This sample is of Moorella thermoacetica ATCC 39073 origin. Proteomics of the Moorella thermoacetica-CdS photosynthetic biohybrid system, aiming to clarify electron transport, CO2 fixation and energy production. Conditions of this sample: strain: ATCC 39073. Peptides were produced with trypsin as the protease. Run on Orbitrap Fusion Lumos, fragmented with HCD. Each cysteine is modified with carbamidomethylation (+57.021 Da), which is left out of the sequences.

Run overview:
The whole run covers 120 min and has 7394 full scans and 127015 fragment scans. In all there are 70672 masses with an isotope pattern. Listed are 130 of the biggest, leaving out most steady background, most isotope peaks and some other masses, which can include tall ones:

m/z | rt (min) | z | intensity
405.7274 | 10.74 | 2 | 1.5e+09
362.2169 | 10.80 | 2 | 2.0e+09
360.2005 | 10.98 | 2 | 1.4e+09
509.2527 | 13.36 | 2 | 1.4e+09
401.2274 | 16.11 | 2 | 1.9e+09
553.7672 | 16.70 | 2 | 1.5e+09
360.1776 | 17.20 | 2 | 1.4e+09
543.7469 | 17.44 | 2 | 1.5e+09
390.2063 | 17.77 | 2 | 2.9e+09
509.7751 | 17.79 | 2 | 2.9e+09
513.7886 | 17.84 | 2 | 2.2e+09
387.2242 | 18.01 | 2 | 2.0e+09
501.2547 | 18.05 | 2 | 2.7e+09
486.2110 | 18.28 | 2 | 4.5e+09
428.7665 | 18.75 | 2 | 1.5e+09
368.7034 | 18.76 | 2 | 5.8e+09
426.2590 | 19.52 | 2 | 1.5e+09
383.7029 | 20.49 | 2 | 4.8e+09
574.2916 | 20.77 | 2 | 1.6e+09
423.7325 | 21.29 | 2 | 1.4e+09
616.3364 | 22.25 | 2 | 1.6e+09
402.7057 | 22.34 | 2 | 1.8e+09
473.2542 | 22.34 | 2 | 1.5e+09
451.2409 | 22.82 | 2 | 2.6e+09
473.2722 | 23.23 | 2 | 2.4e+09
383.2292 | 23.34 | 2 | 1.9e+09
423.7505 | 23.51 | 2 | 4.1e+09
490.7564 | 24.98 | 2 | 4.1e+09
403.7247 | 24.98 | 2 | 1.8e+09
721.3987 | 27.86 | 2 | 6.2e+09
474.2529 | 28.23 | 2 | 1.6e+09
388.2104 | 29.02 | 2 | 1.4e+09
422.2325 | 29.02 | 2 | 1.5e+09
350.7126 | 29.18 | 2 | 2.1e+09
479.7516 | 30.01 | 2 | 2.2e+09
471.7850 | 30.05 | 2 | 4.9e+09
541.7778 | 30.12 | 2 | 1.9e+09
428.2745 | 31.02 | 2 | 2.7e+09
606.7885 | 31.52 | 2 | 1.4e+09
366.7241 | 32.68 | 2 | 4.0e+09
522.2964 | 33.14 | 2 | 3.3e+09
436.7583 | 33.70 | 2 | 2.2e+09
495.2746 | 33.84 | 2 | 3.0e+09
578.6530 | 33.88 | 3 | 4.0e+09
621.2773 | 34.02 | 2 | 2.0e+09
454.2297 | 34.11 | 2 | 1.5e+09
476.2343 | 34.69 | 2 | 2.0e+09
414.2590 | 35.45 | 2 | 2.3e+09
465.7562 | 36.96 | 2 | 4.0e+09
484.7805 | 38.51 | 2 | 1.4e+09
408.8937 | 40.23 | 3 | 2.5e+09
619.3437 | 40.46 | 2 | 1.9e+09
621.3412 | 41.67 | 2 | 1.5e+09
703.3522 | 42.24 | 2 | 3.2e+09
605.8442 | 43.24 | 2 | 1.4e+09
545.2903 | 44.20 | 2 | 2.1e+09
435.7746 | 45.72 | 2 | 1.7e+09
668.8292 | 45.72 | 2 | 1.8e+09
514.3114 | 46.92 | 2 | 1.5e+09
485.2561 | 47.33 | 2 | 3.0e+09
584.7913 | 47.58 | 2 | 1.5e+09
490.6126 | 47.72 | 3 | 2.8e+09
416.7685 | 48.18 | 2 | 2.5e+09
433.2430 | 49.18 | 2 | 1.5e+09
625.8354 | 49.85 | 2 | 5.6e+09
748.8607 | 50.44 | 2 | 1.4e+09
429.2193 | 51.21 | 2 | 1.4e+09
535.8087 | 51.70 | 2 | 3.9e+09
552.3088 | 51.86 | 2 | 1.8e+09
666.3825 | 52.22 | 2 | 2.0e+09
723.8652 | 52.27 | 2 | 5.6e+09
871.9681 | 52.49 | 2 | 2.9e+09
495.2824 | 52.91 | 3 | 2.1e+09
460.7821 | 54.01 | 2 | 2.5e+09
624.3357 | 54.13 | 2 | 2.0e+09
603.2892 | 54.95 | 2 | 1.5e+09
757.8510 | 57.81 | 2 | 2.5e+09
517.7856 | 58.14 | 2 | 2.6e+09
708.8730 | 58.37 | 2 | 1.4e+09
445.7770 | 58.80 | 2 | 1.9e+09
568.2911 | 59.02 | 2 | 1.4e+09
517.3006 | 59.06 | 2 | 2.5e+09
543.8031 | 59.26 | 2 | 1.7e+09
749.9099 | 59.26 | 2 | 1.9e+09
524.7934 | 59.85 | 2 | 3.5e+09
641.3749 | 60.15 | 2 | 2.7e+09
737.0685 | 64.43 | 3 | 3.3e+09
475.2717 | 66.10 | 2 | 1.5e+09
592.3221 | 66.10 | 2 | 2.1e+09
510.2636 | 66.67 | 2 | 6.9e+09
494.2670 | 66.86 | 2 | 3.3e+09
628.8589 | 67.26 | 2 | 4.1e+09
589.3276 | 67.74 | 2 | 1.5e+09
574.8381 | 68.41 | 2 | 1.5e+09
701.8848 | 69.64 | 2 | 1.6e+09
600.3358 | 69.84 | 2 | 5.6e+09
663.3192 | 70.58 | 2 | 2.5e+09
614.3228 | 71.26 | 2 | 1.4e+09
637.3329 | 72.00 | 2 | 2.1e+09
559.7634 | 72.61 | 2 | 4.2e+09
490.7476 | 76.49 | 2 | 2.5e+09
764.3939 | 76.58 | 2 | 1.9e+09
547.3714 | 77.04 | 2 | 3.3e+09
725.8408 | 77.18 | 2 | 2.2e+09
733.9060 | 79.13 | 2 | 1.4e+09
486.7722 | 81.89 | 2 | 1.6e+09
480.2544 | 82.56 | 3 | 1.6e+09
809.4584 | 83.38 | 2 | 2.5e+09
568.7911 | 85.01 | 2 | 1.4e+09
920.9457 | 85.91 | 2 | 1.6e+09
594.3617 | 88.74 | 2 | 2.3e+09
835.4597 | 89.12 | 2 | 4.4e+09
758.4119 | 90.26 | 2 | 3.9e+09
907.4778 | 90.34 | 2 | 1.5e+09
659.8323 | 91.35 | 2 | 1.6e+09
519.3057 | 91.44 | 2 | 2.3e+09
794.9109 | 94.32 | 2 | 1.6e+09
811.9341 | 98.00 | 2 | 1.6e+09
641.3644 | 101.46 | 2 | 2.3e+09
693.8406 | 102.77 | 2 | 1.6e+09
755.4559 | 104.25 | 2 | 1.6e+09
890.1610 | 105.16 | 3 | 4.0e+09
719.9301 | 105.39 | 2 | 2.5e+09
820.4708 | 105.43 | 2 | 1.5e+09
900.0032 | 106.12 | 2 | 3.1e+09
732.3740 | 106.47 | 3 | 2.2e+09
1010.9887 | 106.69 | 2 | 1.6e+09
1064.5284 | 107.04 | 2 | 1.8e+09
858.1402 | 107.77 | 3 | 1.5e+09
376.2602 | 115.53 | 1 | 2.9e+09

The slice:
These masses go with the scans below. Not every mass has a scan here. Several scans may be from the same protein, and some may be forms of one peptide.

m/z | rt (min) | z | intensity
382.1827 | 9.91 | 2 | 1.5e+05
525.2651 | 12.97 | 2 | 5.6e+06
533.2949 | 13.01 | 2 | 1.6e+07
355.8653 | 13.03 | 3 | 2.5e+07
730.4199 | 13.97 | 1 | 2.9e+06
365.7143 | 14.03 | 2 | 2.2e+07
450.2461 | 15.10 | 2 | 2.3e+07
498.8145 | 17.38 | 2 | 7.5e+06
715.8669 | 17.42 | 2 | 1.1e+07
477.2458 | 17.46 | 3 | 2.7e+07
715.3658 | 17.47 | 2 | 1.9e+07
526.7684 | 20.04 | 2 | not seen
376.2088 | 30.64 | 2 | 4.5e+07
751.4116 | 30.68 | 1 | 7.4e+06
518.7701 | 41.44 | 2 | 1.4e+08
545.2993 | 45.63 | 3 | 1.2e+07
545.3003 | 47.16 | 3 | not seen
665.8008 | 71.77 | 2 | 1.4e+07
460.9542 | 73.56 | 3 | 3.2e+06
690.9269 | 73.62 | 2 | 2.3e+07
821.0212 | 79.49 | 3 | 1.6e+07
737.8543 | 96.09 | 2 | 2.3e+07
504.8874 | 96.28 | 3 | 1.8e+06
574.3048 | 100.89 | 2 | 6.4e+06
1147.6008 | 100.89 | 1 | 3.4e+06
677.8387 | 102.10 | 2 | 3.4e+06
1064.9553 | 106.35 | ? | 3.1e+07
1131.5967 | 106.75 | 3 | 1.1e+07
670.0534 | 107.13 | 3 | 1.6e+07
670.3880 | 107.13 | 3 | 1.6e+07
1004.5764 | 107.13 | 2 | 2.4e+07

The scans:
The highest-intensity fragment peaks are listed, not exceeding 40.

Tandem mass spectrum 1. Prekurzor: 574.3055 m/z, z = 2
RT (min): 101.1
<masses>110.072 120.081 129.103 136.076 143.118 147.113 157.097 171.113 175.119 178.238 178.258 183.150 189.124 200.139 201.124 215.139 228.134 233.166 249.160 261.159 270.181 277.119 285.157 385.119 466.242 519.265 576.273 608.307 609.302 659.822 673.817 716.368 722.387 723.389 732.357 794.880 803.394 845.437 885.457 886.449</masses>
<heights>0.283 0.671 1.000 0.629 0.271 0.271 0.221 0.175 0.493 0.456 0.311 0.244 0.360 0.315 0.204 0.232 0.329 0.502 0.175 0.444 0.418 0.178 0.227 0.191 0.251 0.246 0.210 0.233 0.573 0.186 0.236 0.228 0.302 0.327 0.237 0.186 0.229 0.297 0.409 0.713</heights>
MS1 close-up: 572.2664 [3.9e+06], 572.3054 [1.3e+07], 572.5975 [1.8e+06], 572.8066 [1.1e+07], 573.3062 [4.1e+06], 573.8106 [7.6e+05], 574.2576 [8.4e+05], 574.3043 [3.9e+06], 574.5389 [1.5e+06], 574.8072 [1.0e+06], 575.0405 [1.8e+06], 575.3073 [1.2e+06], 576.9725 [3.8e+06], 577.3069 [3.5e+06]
Shortlist:
1. GVIFEEGLNIG	secure
Fragment matches:
- 129.10: a(2)
- 120.08: immonium F
- 270.18: b(3)
- 189.12: y(2)
- 845.44: b(8)
- 732.36: b(7)
- 285.16: y(3)-H2O
- 157.10: b(2)
- 171.11: y(2)-H2O

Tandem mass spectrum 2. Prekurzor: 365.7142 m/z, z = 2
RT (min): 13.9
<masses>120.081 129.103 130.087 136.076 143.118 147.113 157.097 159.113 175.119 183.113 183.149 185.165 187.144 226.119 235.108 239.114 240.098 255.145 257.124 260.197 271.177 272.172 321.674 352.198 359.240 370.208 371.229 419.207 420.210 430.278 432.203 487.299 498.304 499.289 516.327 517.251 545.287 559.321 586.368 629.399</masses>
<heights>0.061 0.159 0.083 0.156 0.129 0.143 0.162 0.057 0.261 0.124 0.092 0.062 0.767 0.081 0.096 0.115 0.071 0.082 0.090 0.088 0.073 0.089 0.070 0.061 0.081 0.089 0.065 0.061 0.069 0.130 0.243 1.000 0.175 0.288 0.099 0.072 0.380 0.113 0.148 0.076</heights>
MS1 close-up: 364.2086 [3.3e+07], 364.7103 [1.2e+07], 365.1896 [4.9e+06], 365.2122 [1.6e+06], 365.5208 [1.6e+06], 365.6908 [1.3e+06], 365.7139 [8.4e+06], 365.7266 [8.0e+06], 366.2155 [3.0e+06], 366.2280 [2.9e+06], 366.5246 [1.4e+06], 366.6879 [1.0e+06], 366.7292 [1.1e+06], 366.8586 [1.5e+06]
Shortlist:
1. GSVGAAIR	probable
Fragment matches:
- 487.30: y(5)
- 175.12: y(1)
- 586.37: y(6)
- 430.28: y(4)
- 226.12: b(3)-H2O
- 359.24: y(3)
- 271.18: y(2)-NH3

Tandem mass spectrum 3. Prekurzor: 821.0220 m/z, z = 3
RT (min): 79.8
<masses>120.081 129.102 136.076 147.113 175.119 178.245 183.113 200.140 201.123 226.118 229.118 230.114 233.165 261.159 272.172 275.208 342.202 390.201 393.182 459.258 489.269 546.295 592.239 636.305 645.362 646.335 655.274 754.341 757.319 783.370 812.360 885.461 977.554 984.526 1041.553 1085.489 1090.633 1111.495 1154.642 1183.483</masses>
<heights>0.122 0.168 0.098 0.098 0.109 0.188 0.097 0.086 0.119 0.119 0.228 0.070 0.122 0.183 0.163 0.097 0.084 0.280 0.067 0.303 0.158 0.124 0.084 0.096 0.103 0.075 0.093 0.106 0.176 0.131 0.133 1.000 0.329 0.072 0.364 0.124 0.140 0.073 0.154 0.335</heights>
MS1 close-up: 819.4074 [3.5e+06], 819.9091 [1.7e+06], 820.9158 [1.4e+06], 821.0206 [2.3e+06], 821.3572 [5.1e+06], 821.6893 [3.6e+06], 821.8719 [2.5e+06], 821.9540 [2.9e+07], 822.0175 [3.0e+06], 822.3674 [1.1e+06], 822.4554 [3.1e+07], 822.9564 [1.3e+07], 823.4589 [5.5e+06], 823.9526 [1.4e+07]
Shortlist: none found
Some peaks fit a peptide that may have been co-isolated: FLEVIGVPAAPQM[Oxidation]VR (2+), giving y(1) 175.12, b(2) 261.16, b(3) 390.20, b(4) 489.27, y(5) 646.34, y(8) 885.46, y(9) 984.53, y(10) 1041.55, y(11) 1154.64

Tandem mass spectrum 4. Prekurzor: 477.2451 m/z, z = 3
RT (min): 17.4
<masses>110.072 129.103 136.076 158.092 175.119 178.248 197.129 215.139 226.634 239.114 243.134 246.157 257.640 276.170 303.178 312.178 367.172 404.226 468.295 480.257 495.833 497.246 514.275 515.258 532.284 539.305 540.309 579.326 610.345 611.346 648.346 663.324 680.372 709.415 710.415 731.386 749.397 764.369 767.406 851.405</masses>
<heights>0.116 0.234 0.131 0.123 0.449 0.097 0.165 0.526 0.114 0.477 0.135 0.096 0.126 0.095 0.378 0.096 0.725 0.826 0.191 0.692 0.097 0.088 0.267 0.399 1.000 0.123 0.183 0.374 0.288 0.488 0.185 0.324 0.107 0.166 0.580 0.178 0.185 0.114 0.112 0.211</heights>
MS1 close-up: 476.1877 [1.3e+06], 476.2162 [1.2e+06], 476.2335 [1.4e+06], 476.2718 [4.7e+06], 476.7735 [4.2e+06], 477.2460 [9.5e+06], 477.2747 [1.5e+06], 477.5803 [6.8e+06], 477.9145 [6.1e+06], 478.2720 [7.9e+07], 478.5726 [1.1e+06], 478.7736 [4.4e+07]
Shortlist:
1. THQIVSTMQTGAR	secure
Fragment matches:
- 532.28: y(5)
- 404.23: y(4)
- 367.17: b(3)
- 480.26: b(4)
- 239.11: b(2)
- 175.12: y(1)
- 515.26: y(5)-NH3
- 303.18: y(3)
- 579.33: b(5)
- 663.32: y(6)
- 514.28: y(5)-H2O
- 851.41: y(8)
- 648.35: b(6)-H2O
- 749.40: b(7)-H2O
- 257.64: y(5)-H2O^2
- 158.09: y(1)-NH3
- 110.07: immonium H
- 764.37: y(7)
- 767.41: b(7)
- 246.16: y(2)

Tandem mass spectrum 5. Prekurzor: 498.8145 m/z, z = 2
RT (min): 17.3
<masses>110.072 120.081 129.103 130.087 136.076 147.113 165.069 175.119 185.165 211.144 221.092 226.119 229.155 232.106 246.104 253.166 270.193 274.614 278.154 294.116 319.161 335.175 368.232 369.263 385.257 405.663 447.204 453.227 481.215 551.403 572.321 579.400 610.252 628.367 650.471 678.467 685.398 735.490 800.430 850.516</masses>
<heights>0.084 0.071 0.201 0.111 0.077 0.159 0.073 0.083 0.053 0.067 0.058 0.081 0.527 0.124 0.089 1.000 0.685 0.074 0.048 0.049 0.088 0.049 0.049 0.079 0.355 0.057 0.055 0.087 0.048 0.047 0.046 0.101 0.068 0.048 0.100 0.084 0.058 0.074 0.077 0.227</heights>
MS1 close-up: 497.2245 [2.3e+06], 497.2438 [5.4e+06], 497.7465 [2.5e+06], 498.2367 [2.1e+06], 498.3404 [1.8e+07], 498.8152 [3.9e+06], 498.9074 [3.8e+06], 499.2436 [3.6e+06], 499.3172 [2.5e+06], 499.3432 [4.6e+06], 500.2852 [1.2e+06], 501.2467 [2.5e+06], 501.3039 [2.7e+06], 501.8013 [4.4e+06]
Shortlist:
1. LVRPIVGDK	probable
Fragment matches:
- 850.52: b(8)
- 129.10: y(1)-H2O
- 147.11: y(1)
- 130.09: y(1)-NH3
- 579.40: b(5)
- 650.47: a(6)
- 319.16: y(3)
- 678.47: b(6)
- 369.26: b(3)
- 735.49: b(7)
- 185.17: a(2)
- 628.37: y(6)
- 551.40: a(5)

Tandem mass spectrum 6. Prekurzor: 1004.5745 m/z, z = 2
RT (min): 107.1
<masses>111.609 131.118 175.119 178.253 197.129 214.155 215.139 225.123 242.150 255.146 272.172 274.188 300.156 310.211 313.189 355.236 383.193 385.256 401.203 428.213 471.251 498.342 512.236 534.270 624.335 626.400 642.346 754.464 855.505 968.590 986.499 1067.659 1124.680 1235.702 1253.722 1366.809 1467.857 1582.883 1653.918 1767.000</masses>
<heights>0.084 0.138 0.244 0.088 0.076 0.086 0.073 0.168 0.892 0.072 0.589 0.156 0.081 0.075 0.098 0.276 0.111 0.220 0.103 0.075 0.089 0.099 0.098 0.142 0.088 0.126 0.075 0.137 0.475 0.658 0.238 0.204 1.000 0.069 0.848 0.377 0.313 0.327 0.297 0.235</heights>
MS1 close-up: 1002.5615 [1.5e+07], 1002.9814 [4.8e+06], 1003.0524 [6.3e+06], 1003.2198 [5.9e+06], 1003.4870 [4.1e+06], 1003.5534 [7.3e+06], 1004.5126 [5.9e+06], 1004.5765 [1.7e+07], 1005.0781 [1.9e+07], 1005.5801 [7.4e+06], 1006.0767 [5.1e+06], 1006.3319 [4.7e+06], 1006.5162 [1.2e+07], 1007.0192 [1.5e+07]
Shortlist:
1. IQLADTLEGVITQQLLPR	secure
Fragment matches:
- 1124.68: y(10)
- 242.15: b(2)
- 1253.72: y(11)
- 968.59: y(8)
- 272.17: y(2)
- 855.51: y(7)
- 1366.81: y(12)
- 1582.88: y(14)
- 1467.86: y(13)
- 1653.92: y(15)
- 355.24: b(3)
- 175.12: y(1)
- 1767.00: y(16)
- 385.26: y(3)
- 1067.66: y(9)
- 225.12: b(2)-NH3
- 754.46: y(6)
- 626.40: y(5)
- 401.20: internal-LADT
- 498.34: y(4)
- 313.19: internal-QLA
- 624.34: b(6)-H2O
- 214.16: a(2)
- 300.16: internal-LAD
- 197.13: internal-TL-H2O
- 642.35: b(6)
- 428.21: internal-QLAD
- 215.14: internal-TL
- 255.15: y(2)-NH3
- 1235.70: y(11)-H2O

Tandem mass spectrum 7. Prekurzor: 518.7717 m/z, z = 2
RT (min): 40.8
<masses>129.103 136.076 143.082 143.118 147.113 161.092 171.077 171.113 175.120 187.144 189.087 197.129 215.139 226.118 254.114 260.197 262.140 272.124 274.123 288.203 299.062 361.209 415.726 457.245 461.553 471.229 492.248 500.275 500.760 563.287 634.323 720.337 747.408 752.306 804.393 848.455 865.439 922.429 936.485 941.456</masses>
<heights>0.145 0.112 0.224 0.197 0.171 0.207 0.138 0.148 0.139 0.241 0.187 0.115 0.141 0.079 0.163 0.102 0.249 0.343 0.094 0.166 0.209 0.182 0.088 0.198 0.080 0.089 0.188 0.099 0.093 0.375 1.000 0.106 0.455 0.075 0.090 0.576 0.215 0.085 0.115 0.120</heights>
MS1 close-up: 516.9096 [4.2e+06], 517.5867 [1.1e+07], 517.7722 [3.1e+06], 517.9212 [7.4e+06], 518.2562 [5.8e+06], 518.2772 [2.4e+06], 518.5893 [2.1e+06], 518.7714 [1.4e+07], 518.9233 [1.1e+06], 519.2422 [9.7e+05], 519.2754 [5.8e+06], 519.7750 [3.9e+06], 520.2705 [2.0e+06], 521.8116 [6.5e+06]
Shortlist:
1. STTLAAMVDK	secure
Fragment matches:
- 634.32: y(6)
- 848.46: y(8)
- 747.41: y(7)
- 563.29: y(5)
- 272.12: b(3)-H2O
- 262.14: y(2)
- 187.14: internal-TL-CO
- 143.08: internal-AA
- 161.09: a(2)
- 492.25: y(4)
- 189.09: b(2)
- 361.21: y(3)
- 147.11: y(1)
- 129.10: y(1)-H2O
- 215.14: internal-TL
- 171.08: b(2)-H2O
- 197.13: internal-TL-H2O
- 274.12: internal-AAM
- 415.73: y(8)-H2O^2

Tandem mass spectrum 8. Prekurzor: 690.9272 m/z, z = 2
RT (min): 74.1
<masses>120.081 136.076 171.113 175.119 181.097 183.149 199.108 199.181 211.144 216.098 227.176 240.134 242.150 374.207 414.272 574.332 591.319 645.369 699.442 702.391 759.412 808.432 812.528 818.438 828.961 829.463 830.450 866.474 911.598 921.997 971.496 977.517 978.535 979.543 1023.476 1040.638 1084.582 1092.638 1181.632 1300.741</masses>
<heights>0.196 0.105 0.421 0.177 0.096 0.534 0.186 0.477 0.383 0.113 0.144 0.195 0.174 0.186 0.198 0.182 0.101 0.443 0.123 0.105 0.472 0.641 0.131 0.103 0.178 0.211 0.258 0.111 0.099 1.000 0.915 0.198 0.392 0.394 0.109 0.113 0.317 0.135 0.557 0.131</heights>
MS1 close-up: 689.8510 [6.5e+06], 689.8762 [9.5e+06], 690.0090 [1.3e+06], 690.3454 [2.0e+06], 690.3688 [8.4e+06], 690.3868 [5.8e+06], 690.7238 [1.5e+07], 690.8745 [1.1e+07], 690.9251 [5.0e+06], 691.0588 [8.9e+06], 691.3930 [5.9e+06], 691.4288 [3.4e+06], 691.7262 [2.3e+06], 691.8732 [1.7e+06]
Shortlist:
1. VAAVEVLIATPAVK	probable
Fragment matches:
- 171.11: b(2)
- 414.27: y(4)
- 242.15: b(3)
- 812.53: y(8)
- 699.44: y(7)
- 1040.64: y(10)
- 911.60: y(9)
Probably co-isolated: ILGEAERPLIFAGGGVQVSR (3+), giving y(1) 175.12, b(2) 227.18, y(6) 645.37, y(7) 702.39, y(8) 759.41, y(9) 830.45, b(8) 866.47, y(10) 977.52, b(10) 1092.64, y(13) 1300.74

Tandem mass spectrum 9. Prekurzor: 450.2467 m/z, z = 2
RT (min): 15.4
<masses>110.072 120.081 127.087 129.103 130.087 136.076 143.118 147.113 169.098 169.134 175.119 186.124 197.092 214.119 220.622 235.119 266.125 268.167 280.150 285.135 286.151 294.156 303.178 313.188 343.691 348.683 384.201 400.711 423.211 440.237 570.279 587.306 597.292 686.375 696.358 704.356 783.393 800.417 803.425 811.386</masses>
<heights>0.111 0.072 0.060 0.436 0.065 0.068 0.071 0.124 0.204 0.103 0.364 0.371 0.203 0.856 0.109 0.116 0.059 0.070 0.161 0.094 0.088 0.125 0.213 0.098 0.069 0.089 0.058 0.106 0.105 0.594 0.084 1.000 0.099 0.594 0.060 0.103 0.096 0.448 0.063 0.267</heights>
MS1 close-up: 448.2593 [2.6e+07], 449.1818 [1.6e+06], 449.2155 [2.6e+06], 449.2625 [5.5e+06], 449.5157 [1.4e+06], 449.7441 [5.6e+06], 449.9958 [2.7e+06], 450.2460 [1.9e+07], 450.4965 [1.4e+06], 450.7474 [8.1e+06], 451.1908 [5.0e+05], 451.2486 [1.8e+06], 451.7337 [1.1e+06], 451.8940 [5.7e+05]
Shortlist:
1. VNVFHQR	secure
Fragment matches:
- 587.31: y(4)
- 214.12: b(2)
- 440.24: y(3)
- 686.38: y(5)
- 800.42: y(6)
- 186.12: a(2)
- 175.12: y(1)
- 303.18: y(2)
- 197.09: b(2)-NH3
- 294.16: y(4)^2
- 110.07: immonium H
- 400.71: y(6)^2
- 423.21: y(3)-NH3
- 313.19: b(3)
- 783.39: y(6)-NH3
- 285.14: internal-FH
- 286.15: y(2)-NH3
- 570.28: y(4)-NH3
- 120.08: immonium F
- 343.69: y(5)^2
- 266.13: internal-HQ
- 384.20: internal-VFH

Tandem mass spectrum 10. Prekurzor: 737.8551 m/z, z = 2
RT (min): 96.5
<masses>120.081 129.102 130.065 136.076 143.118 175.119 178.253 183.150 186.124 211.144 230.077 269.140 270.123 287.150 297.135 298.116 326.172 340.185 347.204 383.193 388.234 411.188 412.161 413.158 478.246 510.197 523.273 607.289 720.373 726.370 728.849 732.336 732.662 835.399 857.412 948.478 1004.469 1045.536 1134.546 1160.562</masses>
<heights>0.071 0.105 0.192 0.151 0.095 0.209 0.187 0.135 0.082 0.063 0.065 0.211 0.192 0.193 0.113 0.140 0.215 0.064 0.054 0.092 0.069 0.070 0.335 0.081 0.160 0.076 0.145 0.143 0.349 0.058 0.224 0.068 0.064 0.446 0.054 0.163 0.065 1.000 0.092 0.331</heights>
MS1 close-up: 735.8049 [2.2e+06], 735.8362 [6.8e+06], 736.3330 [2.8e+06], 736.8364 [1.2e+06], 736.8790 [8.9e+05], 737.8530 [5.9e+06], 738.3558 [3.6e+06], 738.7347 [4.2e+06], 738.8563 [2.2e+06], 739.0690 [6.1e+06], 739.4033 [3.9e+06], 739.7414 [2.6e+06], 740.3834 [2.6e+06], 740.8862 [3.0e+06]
Shortlist:
1. QWDPLDLEMTAR	secure
Fragment matches:
- 1045.54: y(9)
- 835.40: y(7)
- 720.37: y(6)
- 412.16: b(3)-H2O
- 1160.56: y(10)
- 728.85: precursor-H2O^2
- 326.17: internal-DPL
- 175.12: y(1)
- 287.15: a(2)
- 948.48: y(8)
- 478.25: y(4)
- 523.27: y(9)^2
- 607.29: y(5)
- 298.12: b(2)-NH3
- 183.15: internal-PL-CO
- 297.14: b(2)-H2O
- 510.20: b(4)-NH3
- 211.14: internal-PL
- 347.20: y(3)

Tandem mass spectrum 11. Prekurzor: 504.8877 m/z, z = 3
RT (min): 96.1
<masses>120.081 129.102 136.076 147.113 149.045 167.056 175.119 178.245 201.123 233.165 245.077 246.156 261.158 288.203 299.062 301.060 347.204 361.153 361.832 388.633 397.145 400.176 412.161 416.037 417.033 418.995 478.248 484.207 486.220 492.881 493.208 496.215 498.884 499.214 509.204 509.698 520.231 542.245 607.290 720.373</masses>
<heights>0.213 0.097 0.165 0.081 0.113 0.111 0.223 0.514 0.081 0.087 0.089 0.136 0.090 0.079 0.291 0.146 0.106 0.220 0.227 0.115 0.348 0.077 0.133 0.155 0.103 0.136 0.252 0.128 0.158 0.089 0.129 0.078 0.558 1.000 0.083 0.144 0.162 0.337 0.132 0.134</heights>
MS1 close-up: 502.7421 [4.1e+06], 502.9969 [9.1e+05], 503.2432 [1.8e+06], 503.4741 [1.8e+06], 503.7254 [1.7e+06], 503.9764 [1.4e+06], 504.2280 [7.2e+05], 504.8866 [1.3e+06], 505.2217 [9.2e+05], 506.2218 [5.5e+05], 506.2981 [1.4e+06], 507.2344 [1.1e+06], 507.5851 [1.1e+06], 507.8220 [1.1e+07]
Against scan 10, the neutral mass is about 37.95 Da heavier. Recurring here: scan 10's y(1), y(3), y(4), y(5) and y(6). Shifted by that mass, divided by the ion's charge: scan 10's y(9)^2 to 542.25.
Shortlist:
1. QWDPLDLEMTAR plus a calcium ion in place of two protons (+37.947 Da), site not determined	probable
Fragment matches:
- 499.21: precursor-NH3^3
- 498.88: precursor-H2O^3
- 542.25: y(9)^2
- 478.25: y(4)
- 361.83: y(9)^3
- 175.12: y(1)
- 246.16: y(2)
- 720.37: y(6)
- 412.16: b(3)-H2O
- 607.29: y(5)
- 347.20: y(3)
- 400.18: y(10)^3

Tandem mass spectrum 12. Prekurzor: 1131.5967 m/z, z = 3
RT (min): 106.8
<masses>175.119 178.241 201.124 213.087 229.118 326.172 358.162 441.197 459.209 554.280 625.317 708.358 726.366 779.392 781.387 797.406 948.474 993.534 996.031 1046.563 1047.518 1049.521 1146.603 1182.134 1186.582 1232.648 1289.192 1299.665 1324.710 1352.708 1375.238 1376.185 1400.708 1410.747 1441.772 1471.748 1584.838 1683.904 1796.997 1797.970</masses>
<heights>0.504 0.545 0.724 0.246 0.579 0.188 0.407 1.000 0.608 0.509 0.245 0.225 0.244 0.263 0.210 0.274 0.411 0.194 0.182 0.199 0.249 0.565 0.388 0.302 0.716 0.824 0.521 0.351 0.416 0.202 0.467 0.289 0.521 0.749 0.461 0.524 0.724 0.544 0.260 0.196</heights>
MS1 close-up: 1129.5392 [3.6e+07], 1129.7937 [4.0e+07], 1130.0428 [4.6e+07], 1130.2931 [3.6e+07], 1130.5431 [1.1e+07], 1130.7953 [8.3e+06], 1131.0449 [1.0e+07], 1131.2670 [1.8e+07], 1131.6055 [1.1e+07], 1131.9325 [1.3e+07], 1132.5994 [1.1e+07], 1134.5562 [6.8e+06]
Shortlist:
1. DLETIATAITAAETGHLVLATLHTSSAVQSVDR via the M+1 peak	secure
Fragment matches:
- 441.20: b(4)-H2O
- 1232.65: y(24)^2
- 1410.75: y(28)^2
- 1584.84: y(15)
- 201.12: a(2)
- 1186.58: y(11)
- 459.21: b(4)
- 229.12: b(2)
- 1049.52: y(10)
- 1683.90: y(16)
- 1471.75: y(14)
- 1289.19: y(25)^2
- 1400.71: y(13)
- 554.28: b(5)-H2O
- 175.12: y(1)
- 1375.24: y(27)^2
- 1324.71: y(26)^2
- 948.47: y(9)
- 358.16: b(3)
- 1146.60: y(22)^2
- 1299.67: y(12)
- 797.41: b(8)-H2O
- 1797.00: y(17)
- 625.32: b(6)-H2O
- 726.37: b(7)-H2O
- 1046.56: y(20)^2
- 996.03: y(19)^2

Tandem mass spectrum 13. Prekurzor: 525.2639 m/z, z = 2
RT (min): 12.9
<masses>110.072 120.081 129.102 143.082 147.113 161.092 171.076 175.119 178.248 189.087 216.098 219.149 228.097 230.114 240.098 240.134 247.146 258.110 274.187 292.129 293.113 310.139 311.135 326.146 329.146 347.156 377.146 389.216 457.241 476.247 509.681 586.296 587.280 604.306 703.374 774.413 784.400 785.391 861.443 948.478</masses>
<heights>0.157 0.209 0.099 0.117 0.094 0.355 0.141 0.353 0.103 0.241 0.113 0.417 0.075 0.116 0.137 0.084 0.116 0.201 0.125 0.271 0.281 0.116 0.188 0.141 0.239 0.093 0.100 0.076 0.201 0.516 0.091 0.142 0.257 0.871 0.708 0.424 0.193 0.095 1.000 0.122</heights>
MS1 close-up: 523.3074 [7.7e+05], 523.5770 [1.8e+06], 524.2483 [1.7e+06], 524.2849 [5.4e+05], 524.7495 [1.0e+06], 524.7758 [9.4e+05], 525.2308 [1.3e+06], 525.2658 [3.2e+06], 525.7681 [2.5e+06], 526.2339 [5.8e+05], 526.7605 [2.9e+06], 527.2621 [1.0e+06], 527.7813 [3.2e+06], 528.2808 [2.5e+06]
Shortlist:
1. TSSAVQSVDR	secure
Fragment matches:
- 861.44: y(8)
- 604.31: y(5)
- 703.37: y(6)
- 476.25: y(4)
- 774.41: y(7)
- 161.09: a(2)
- 175.12: y(1)
- 587.28: y(5)-NH3
- 189.09: b(2)
- 329.15: b(4)-H2O
- 258.11: b(3)-H2O
- 586.30: y(5)-H2O
- 171.08: b(2)-H2O
- 948.48: y(9)
- 216.10: internal-QS
- 347.16: b(4)
- 389.22: y(3)

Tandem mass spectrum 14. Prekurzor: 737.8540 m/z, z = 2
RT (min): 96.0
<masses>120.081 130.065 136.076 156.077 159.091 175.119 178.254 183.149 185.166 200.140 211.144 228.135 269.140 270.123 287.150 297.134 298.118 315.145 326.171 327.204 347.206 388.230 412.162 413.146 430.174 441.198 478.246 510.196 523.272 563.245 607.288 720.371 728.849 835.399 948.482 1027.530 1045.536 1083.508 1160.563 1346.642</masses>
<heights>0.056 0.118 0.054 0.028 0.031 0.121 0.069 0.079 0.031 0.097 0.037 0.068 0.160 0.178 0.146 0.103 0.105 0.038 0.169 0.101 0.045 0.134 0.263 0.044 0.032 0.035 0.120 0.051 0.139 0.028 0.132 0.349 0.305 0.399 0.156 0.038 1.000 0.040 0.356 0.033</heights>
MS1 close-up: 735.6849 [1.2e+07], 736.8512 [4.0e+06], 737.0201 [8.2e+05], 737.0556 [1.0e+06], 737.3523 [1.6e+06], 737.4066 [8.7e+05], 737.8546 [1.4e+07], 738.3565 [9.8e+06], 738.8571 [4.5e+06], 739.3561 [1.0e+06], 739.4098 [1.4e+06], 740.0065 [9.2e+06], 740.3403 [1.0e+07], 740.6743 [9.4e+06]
The same precursor as scan 10. Recurring here: scan 10's y(4), y(5), y(6), y(7), y(8), y(9), y(9)^2 and y(10).
Shortlist:
1. QWDPLDLEMTAR	secure
Fragment matches:
- 1045.54: y(9)
- 835.40: y(7)
- 1160.56: y(10)
- 720.37: y(6)
- 728.85: precursor-H2O^2
- 412.16: b(3)-H2O
- 326.17: internal-DPL
- 948.48: y(8)
- 287.15: a(2)
- 523.27: y(9)^2
- 607.29: y(5)
- 175.12: y(1)
- 478.25: y(4)
- 298.12: b(2)-NH3
- 297.13: b(2)-H2O
- 183.15: internal-PL-CO
- 510.20: b(4)-NH3
- 347.21: y(3)
- 413.15: b(3)-NH3
- 1027.53: y(9)-H2O
- 315.15: b(2)
- 211.14: internal-PL
- 441.20: internal-DPLD
- 1346.64: y(11)
- 430.17: b(3)
- 159.09: immonium W

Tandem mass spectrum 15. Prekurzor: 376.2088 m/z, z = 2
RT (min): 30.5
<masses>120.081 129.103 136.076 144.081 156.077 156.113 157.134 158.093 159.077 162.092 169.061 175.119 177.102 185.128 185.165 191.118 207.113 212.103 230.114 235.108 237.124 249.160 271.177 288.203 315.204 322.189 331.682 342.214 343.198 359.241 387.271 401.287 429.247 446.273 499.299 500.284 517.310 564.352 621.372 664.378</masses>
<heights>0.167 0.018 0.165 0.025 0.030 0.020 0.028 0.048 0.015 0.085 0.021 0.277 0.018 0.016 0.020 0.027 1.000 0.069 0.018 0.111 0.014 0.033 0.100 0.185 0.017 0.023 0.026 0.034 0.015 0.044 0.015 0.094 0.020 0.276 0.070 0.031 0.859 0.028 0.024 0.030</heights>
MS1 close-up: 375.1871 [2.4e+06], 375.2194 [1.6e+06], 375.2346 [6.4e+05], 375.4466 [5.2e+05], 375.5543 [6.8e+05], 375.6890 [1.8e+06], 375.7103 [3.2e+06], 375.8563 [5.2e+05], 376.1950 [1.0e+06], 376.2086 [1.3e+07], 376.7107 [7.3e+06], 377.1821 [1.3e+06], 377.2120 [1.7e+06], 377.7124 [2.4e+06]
Shortlist:
1. SFASALR	secure
Fragment matches:
- 207.11: a(2)
- 517.31: y(5)
- 175.12: y(1)
- 446.27: y(4)
- 288.20: y(2)
- 120.08: immonium F
- 235.11: b(2)
- 271.18: y(2)-NH3
- 499.30: y(5)-H2O
- 212.10: internal-ASA-H2O
- 158.09: y(1)-NH3
- 359.24: y(3)
- 342.21: y(3)-NH3
- 500.28: y(5)-NH3
- 664.38: y(6)
- 157.13: internal-AL-CO
- 429.25: y(4)-NH3
- 230.11: internal-ASA
- 185.13: internal-AL
- 159.08: internal-AS
- 343.20: internal-ASAL

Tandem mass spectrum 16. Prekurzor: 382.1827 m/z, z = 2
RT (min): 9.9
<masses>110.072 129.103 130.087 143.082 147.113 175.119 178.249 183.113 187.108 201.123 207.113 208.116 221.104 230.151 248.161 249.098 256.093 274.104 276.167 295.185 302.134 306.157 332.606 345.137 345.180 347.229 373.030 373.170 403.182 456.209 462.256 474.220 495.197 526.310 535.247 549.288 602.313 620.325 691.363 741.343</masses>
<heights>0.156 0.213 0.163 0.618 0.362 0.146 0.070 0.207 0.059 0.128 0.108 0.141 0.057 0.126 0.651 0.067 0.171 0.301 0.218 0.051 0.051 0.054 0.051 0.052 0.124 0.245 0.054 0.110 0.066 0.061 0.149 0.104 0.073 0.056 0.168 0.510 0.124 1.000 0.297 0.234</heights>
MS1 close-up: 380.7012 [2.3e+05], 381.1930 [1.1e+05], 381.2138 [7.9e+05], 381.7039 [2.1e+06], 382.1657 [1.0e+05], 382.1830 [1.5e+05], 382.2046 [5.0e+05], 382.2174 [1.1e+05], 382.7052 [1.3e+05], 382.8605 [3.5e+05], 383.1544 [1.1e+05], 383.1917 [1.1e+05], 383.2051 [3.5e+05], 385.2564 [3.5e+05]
Shortlist:
1. EVGSDTR	favoured
Fragment matches:
- 276.17: y(2)
- 535.25: y(5)
- 175.12: y(1)
- 201.12: a(2)
- 373.17: b(4)
Probably co-isolated: AAASDVTK (2+), giving b(2) 143.08, y(1) 147.11, y(2) 248.16, y(3) 347.23, y(4) 462.26, y(5) 549.29, y(6) 620.33, y(7) 691.36

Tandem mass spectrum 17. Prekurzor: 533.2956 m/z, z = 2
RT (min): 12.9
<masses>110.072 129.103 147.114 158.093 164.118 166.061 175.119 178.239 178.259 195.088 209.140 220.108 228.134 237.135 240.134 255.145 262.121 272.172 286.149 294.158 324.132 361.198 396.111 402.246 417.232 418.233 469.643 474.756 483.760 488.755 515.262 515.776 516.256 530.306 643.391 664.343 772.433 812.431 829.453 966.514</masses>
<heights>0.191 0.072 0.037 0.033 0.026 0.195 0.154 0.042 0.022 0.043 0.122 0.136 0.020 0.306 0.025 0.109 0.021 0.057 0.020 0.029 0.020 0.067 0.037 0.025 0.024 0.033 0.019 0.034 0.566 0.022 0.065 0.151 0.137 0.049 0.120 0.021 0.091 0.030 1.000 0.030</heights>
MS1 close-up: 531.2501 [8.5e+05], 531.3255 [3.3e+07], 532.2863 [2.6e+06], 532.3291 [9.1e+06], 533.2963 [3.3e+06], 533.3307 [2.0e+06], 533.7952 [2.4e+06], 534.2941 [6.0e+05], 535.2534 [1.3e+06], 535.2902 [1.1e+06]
Shortlist:
1. VHGELQVQR	secure
Fragment matches:
- 829.45: y(7)
- 483.76: y(8)^2
- 237.14: b(2)
- 110.07: immonium H
- 175.12: y(1)
- 209.14: a(2)
- 643.39: y(5)
- 772.43: y(6)
- 530.31: y(4)
- 195.09: internal-HG
- 474.76: y(8)-H2O^2
- 158.09: y(1)-NH3
- 812.43: y(7)-NH3
- 966.51: y(8)
- 294.16: b(3)
- 402.25: y(3)
- 664.34: b(6)
- 324.13: internal-HGE
- 286.15: y(2)-NH3
- 228.13: internal-QV

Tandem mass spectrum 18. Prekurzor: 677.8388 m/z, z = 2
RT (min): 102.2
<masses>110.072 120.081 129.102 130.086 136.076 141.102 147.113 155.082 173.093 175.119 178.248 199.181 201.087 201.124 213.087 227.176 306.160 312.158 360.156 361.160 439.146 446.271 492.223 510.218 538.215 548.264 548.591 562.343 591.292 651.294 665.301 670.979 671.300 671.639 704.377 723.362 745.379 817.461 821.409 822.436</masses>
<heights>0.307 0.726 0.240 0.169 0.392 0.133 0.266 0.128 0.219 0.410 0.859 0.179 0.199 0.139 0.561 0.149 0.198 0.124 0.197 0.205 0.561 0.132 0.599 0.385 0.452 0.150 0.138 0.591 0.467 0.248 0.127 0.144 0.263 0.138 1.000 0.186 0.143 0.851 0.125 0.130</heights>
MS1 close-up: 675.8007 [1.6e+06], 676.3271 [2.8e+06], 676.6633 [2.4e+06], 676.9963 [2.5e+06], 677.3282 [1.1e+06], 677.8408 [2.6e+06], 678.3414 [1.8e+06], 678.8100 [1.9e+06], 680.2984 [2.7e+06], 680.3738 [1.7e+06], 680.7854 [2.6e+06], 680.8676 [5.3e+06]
Shortlist:
1. [Gln->pyro-Glu]-QDPDVILVGEMR	secure
Fragment matches:
- 704.38: y(6)
- 817.46: y(7)
- 492.22: y(4)
- 439.15: b(4)
- 591.29: y(5)
- 538.22: b(5)
- 175.12: y(1)
- 510.22: a(5)
- 651.29: b(6)
- 306.16: y(2)
- 312.16: internal-PDV

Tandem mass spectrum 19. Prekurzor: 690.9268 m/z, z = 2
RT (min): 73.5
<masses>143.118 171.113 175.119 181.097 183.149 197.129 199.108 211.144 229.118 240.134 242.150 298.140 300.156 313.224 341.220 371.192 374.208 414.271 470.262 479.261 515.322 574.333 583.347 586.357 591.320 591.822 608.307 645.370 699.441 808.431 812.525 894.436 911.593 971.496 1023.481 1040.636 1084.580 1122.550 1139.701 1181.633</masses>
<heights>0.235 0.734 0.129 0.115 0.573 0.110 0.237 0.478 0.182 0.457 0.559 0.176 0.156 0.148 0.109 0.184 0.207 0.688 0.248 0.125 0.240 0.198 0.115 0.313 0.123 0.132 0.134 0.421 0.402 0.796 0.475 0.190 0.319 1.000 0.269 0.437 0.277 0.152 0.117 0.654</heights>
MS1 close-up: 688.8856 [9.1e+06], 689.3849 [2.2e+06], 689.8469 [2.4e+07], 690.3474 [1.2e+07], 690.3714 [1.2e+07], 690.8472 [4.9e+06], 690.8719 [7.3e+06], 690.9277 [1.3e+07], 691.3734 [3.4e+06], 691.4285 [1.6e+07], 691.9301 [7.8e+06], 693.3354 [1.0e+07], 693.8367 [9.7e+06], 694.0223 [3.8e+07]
The same precursor as scan 8. The peaks in common include that scan's b(2), b(3), y(4), y(7), y(8), y(9) and y(10).
Shortlist:
1. VAAVEVLIATPAVK	secure
Fragment matches:
- 171.11: b(2)
- 414.27: y(4)
- 242.15: b(3)
- 812.53: y(8)
- 1040.64: y(10)
- 699.44: y(7)
- 911.59: y(9)
- 586.36: y(6)
- 470.26: b(5)
- 515.32: y(5)
- 143.12: a(2)
- 371.19: internal-AAVE
- 300.16: internal-AVE
- 313.22: a(4)
- 1139.70: y(11)
- 341.22: b(4)

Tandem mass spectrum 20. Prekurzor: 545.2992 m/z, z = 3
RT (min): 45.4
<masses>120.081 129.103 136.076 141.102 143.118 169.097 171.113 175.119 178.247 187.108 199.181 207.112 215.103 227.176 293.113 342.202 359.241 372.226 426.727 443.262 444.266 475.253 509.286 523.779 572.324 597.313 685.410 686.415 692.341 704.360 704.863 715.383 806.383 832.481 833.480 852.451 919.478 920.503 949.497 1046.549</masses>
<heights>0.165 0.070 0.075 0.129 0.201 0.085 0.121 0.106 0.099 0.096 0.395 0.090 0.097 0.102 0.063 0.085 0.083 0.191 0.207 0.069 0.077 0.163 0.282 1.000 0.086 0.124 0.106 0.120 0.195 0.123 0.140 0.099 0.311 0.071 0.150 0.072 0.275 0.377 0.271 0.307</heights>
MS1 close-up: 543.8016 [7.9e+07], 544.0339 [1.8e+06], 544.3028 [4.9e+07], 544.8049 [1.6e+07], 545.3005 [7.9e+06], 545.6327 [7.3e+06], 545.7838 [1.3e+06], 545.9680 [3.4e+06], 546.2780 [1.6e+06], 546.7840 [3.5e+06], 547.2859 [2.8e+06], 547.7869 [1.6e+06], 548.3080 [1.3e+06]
Shortlist:
1. IIDVFPPHQQGQVR	secure
Fragment matches:
- 523.78: y(9)^2
- 199.18: a(2)
- 1046.55: y(9)
- 949.50: y(8)
- 426.73: y(7)^2
- 120.08: immonium F
- 475.25: y(8)^2
- 704.86: y(12)^2 M+1
- 597.31: y(10)^2
- 704.36: y(12)^2
- 175.12: y(1)
- 227.18: b(2)
- 715.38: y(6)
- 215.10: internal-DV
- 187.11: internal-DV-CO
- 342.20: b(3)
- 852.45: y(7)

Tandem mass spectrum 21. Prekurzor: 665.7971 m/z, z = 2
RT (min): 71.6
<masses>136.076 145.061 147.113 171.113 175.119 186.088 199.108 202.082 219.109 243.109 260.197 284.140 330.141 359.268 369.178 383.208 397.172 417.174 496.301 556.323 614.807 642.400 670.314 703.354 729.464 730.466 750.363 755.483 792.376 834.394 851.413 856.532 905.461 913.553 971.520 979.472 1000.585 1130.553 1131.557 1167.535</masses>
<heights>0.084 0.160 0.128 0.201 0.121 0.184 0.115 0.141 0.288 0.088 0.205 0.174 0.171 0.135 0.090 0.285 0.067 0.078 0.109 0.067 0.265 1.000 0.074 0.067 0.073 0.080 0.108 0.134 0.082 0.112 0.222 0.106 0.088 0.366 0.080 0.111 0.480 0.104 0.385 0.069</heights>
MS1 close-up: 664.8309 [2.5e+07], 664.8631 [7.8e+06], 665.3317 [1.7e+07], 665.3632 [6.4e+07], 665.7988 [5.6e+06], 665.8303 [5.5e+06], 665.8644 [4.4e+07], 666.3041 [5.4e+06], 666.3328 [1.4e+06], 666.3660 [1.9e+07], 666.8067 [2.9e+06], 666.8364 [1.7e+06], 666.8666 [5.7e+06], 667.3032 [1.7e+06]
Shortlist:
1. YGMQTMEMALR	probable
Fragment matches:
- 851.41: y(7)
- 175.12: y(1)
- 834.39: y(7)-NH3
- 979.47: y(8)
- 750.36: y(6)
- 136.08: immonium Y
- 1167.54: y(10)
Probably co-isolated: SGGQSGTIPWVLK (2+), giving b(2) 145.06, y(1) 147.11, b(3) 202.08, y(2) 260.20, b(4) 330.14, y(3) 359.27, b(5) 417.17, y(5) 642.40, y(6) 755.48, y(7) 856.53, y(8) 913.55, y(9) 1000.59

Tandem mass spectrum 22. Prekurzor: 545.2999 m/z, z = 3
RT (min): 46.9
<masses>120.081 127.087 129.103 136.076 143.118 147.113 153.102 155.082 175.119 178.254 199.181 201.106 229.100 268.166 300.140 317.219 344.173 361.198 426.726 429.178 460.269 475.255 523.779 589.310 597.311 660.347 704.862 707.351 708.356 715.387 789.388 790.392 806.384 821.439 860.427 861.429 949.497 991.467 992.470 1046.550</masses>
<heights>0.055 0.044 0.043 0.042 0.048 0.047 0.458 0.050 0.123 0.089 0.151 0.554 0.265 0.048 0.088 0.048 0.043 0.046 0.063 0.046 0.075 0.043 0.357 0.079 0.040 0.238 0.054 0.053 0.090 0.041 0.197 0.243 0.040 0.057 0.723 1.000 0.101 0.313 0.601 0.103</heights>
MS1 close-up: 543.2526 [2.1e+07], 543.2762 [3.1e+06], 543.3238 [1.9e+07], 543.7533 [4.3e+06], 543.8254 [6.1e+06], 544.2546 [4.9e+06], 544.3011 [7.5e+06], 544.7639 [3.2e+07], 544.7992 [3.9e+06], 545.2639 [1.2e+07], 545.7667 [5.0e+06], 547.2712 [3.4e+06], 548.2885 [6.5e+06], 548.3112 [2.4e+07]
Same precursor as scan 20. Recurring here: scan 20's y(1), y(6), y(7)^2, y(8), y(8)^2, y(9), y(9)^2 and y(10)^2.
Shortlist:
1. IIDVFPPHQQGQVR	probable
Fragment matches:
- 523.78: y(9)^2
- 199.18: a(2)
- 175.12: y(1)
- 1046.55: y(9)
- 949.50: y(8)
- 426.73: y(7)^2
- 120.08: immonium F
- 475.26: y(8)^2
- 715.39: y(6)
- 597.31: y(10)^2

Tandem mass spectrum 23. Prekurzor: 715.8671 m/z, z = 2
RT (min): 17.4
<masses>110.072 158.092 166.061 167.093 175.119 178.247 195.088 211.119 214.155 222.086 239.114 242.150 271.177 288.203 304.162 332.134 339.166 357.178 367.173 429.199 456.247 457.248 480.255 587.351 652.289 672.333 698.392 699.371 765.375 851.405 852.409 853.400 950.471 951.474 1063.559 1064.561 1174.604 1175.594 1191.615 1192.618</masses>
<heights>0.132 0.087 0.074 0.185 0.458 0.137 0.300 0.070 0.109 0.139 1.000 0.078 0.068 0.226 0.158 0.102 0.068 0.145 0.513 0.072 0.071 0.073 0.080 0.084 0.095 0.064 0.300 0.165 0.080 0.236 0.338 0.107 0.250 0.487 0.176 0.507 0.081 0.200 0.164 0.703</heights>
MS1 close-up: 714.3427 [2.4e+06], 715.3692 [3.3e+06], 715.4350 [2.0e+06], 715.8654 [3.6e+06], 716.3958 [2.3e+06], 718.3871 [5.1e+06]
Shortlist:
1. THQIVSTMQTGAR via the M+1 peak	probable
Fragment matches:
- 239.11: b(2)
- 1192.62: y(11) M+1
- 367.17: b(3)
- 1064.56: y(10) M+1
- 951.47: y(9) M+1
- 175.12: y(1)
- 852.41: y(8) M+1
- 950.47: y(9)
- 851.41: y(8)
- 1063.56: y(10)
- 1191.62: y(11)
- 110.07: immonium H
- 158.09: y(1)-NH3
- 480.26: b(4)
- 211.12: a(2)

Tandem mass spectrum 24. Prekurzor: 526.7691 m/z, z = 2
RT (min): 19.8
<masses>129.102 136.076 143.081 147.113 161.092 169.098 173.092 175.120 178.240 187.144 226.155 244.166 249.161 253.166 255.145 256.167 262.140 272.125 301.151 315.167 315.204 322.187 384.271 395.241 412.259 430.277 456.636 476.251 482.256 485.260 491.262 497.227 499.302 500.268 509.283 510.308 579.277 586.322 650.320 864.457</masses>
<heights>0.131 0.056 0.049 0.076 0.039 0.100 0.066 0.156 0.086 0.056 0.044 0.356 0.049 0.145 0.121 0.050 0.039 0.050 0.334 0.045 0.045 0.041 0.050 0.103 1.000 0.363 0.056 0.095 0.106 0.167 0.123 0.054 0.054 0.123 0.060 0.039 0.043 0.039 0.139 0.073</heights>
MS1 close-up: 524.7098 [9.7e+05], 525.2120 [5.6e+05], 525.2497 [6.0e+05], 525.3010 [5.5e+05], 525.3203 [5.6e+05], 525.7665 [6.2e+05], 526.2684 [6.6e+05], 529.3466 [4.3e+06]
Relative to scan 7, this peptide measures about 15.99 Da heavier. The peaks in common include that scan's y(1) and y(2). Shifted by that mass: that scan's y(5) to 579.28, y(6) to 650.32, y(8) to 864.46.
Shortlist:
1. STTLAAM[Oxidation]VDK	probable
Fragment matches:
- 650.32: y(6)
- 129.10: y(1)-H2O
- 147.11: y(1)
- 864.46: y(8)
- 272.13: b(3)-H2O
- 579.28: y(5)
- 161.09: a(2)
- 586.32: y(6)-CH4SO
- 262.14: y(2)

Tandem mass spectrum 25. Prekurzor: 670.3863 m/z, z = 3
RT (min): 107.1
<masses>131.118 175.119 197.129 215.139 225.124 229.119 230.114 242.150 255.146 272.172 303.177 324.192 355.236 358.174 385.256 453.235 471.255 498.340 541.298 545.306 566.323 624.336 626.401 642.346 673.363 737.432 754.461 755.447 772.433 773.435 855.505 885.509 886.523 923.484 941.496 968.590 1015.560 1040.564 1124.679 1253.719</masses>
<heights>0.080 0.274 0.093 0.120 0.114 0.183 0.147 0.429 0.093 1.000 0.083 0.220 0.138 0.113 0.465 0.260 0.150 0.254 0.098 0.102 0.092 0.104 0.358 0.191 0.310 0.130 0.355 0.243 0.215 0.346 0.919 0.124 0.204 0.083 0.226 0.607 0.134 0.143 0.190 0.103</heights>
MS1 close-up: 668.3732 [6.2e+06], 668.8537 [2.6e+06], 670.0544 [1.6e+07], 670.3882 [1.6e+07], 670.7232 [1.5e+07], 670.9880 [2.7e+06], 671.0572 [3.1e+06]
Shortlist:
1. IQLADTLEGVITQQLLPR via the M+1 peak	secure
Fragment matches:
- 272.17: y(2)
- 855.51: y(7)
- 968.59: y(8)
- 385.26: y(3)
- 242.15: b(2)
- 626.40: y(5)
- 754.46: y(6)
- 175.12: y(1)
- 498.34: y(4)
- 941.50: b(9)
- 642.35: b(6)
- 1124.68: y(10)
- 471.26: internal-ITQQ
- 230.11: internal-TQ
- 1040.56: b(10)
- 355.24: b(3)
- 215.14: internal-TL
- 225.12: b(2)-NH3
- 358.17: internal-TQQ
- 624.34: b(6)-H2O
- 1253.72: y(11)
- 541.30: b(5)
- 197.13: internal-TL-H2O
- 255.15: y(2)-NH3
- 923.48: b(9)-H2O

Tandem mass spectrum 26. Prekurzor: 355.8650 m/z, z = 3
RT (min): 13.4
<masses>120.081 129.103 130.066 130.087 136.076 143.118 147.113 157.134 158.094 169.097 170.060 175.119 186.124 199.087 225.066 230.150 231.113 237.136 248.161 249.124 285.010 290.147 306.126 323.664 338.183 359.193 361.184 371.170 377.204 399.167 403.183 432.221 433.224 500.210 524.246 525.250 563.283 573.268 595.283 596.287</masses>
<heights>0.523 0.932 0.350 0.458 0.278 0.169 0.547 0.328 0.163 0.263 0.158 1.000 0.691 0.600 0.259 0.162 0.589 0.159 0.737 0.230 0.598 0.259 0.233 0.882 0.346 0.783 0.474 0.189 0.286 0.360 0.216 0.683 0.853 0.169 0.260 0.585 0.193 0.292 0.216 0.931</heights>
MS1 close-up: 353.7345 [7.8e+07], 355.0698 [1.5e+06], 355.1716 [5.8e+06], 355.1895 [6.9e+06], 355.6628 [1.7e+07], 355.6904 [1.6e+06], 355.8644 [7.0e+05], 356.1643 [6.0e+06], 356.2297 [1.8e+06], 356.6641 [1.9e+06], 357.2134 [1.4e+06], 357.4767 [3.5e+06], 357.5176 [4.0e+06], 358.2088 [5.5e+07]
Shortlist:
1. VHGELQVQR	favoured
Fragment matches:
- 175.12: y(1)
- 323.66: b(6)-H2O^2
- 158.09: y(1)-NH3
- 237.14: b(2)

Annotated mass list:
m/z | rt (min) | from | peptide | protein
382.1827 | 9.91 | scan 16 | EVGSDTR (uncertain) | Twitching motility protein (Q2RI77), if the peptide is right
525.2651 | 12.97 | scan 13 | TSSAVQSVDR | Twitching motility protein (Q2RI77)
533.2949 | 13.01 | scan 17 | VHGELQVQR | Twitching motility protein (Q2RI77)
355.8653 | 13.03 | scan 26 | VHGELQVQR (uncertain) | Twitching motility protein (Q2RI77), if the peptide is right
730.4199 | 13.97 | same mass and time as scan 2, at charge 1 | GSVGAAIR | Twitching motility protein (Q2RI77)
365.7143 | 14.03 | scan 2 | GSVGAAIR | Twitching motility protein (Q2RI77)
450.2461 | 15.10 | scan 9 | VNVFHQR | Twitching motility protein (Q2RI77)
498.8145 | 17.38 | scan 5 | LVRPIVGDK | Twitching motility protein (Q2RI77)
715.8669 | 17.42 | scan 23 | THQIVSTMQTGAR via the M+1 peak | Twitching motility protein (Q2RI77)
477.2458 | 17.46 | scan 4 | THQIVSTMQTGAR | Twitching motility protein (Q2RI77)
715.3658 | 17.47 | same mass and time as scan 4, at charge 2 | THQIVSTMQTGAR | Twitching motility protein (Q2RI77)
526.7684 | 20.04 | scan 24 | STTLAAM[Oxidation]VDK | Twitching motility protein (Q2RI77)
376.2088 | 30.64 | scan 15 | SFASALR | Twitching motility protein (Q2RI77)
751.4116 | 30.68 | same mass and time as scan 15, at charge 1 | SFASALR | Twitching motility protein (Q2RI77)
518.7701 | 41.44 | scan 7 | STTLAAMVDK | Twitching motility protein (Q2RI77)
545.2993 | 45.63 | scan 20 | IIDVFPPHQQGQVR | Twitching motility protein (Q2RI77)
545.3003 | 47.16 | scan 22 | IIDVFPPHQQGQVR | Twitching motility protein (Q2RI77)
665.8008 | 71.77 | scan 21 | YGMQTMEMALR | Twitching motility protein (Q2RI77)
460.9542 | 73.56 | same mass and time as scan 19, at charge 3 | VAAVEVLIATPAVK | Twitching motility protein (Q2RI77)
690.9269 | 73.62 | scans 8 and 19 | VAAVEVLIATPAVK | Twitching motility protein (Q2RI77)
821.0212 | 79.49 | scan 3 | unassigned | -
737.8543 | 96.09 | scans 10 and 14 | QWDPLDLEMTAR | Twitching motility protein (Q2RI77)
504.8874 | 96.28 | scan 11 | QWDPLDLEMTAR with a calcium ion in place of two protons (+37.947 Da); the site is not settled | Twitching motility protein (Q2RI77)
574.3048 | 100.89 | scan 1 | GVIFEEGLNIG | Twitching motility protein (Q2RI77)
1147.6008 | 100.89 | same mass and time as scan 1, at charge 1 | GVIFEEGLNIG | Twitching motility protein (Q2RI77)
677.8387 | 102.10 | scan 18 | [Gln->pyro-Glu]-QDPDVILVGEMR | Twitching motility protein (Q2RI77)
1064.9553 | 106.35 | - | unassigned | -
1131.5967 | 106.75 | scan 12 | DLETIATAITAAETGHLVLATLHTSSAVQSVDR via the M+1 peak | Twitching motility protein (Q2RI77)
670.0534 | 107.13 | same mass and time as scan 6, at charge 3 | IQLADTLEGVITQQLLPR | Twitching motility protein (Q2RI77)
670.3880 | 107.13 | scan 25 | IQLADTLEGVITQQLLPR via the M+1 peak | Twitching motility protein (Q2RI77)
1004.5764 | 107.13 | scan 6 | IQLADTLEGVITQQLLPR | Twitching motility protein (Q2RI77)

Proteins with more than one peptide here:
- Scans 1, 2, 4, 5, 6, 7, 8, 9, 10, 11, 12, 13, 14, 15, 17, 18, 19, 20, 21, 22, 23, 24 and 25: 16 peptides of Twitching motility protein (Moth_1553, Q2RI77). These scans cover residues 31-60, 84-98, 138-147, 185-191, 196-272, 279-292, 300-323 and 329-339 of its 339 residues. Scans 16 and 26 may belong here too.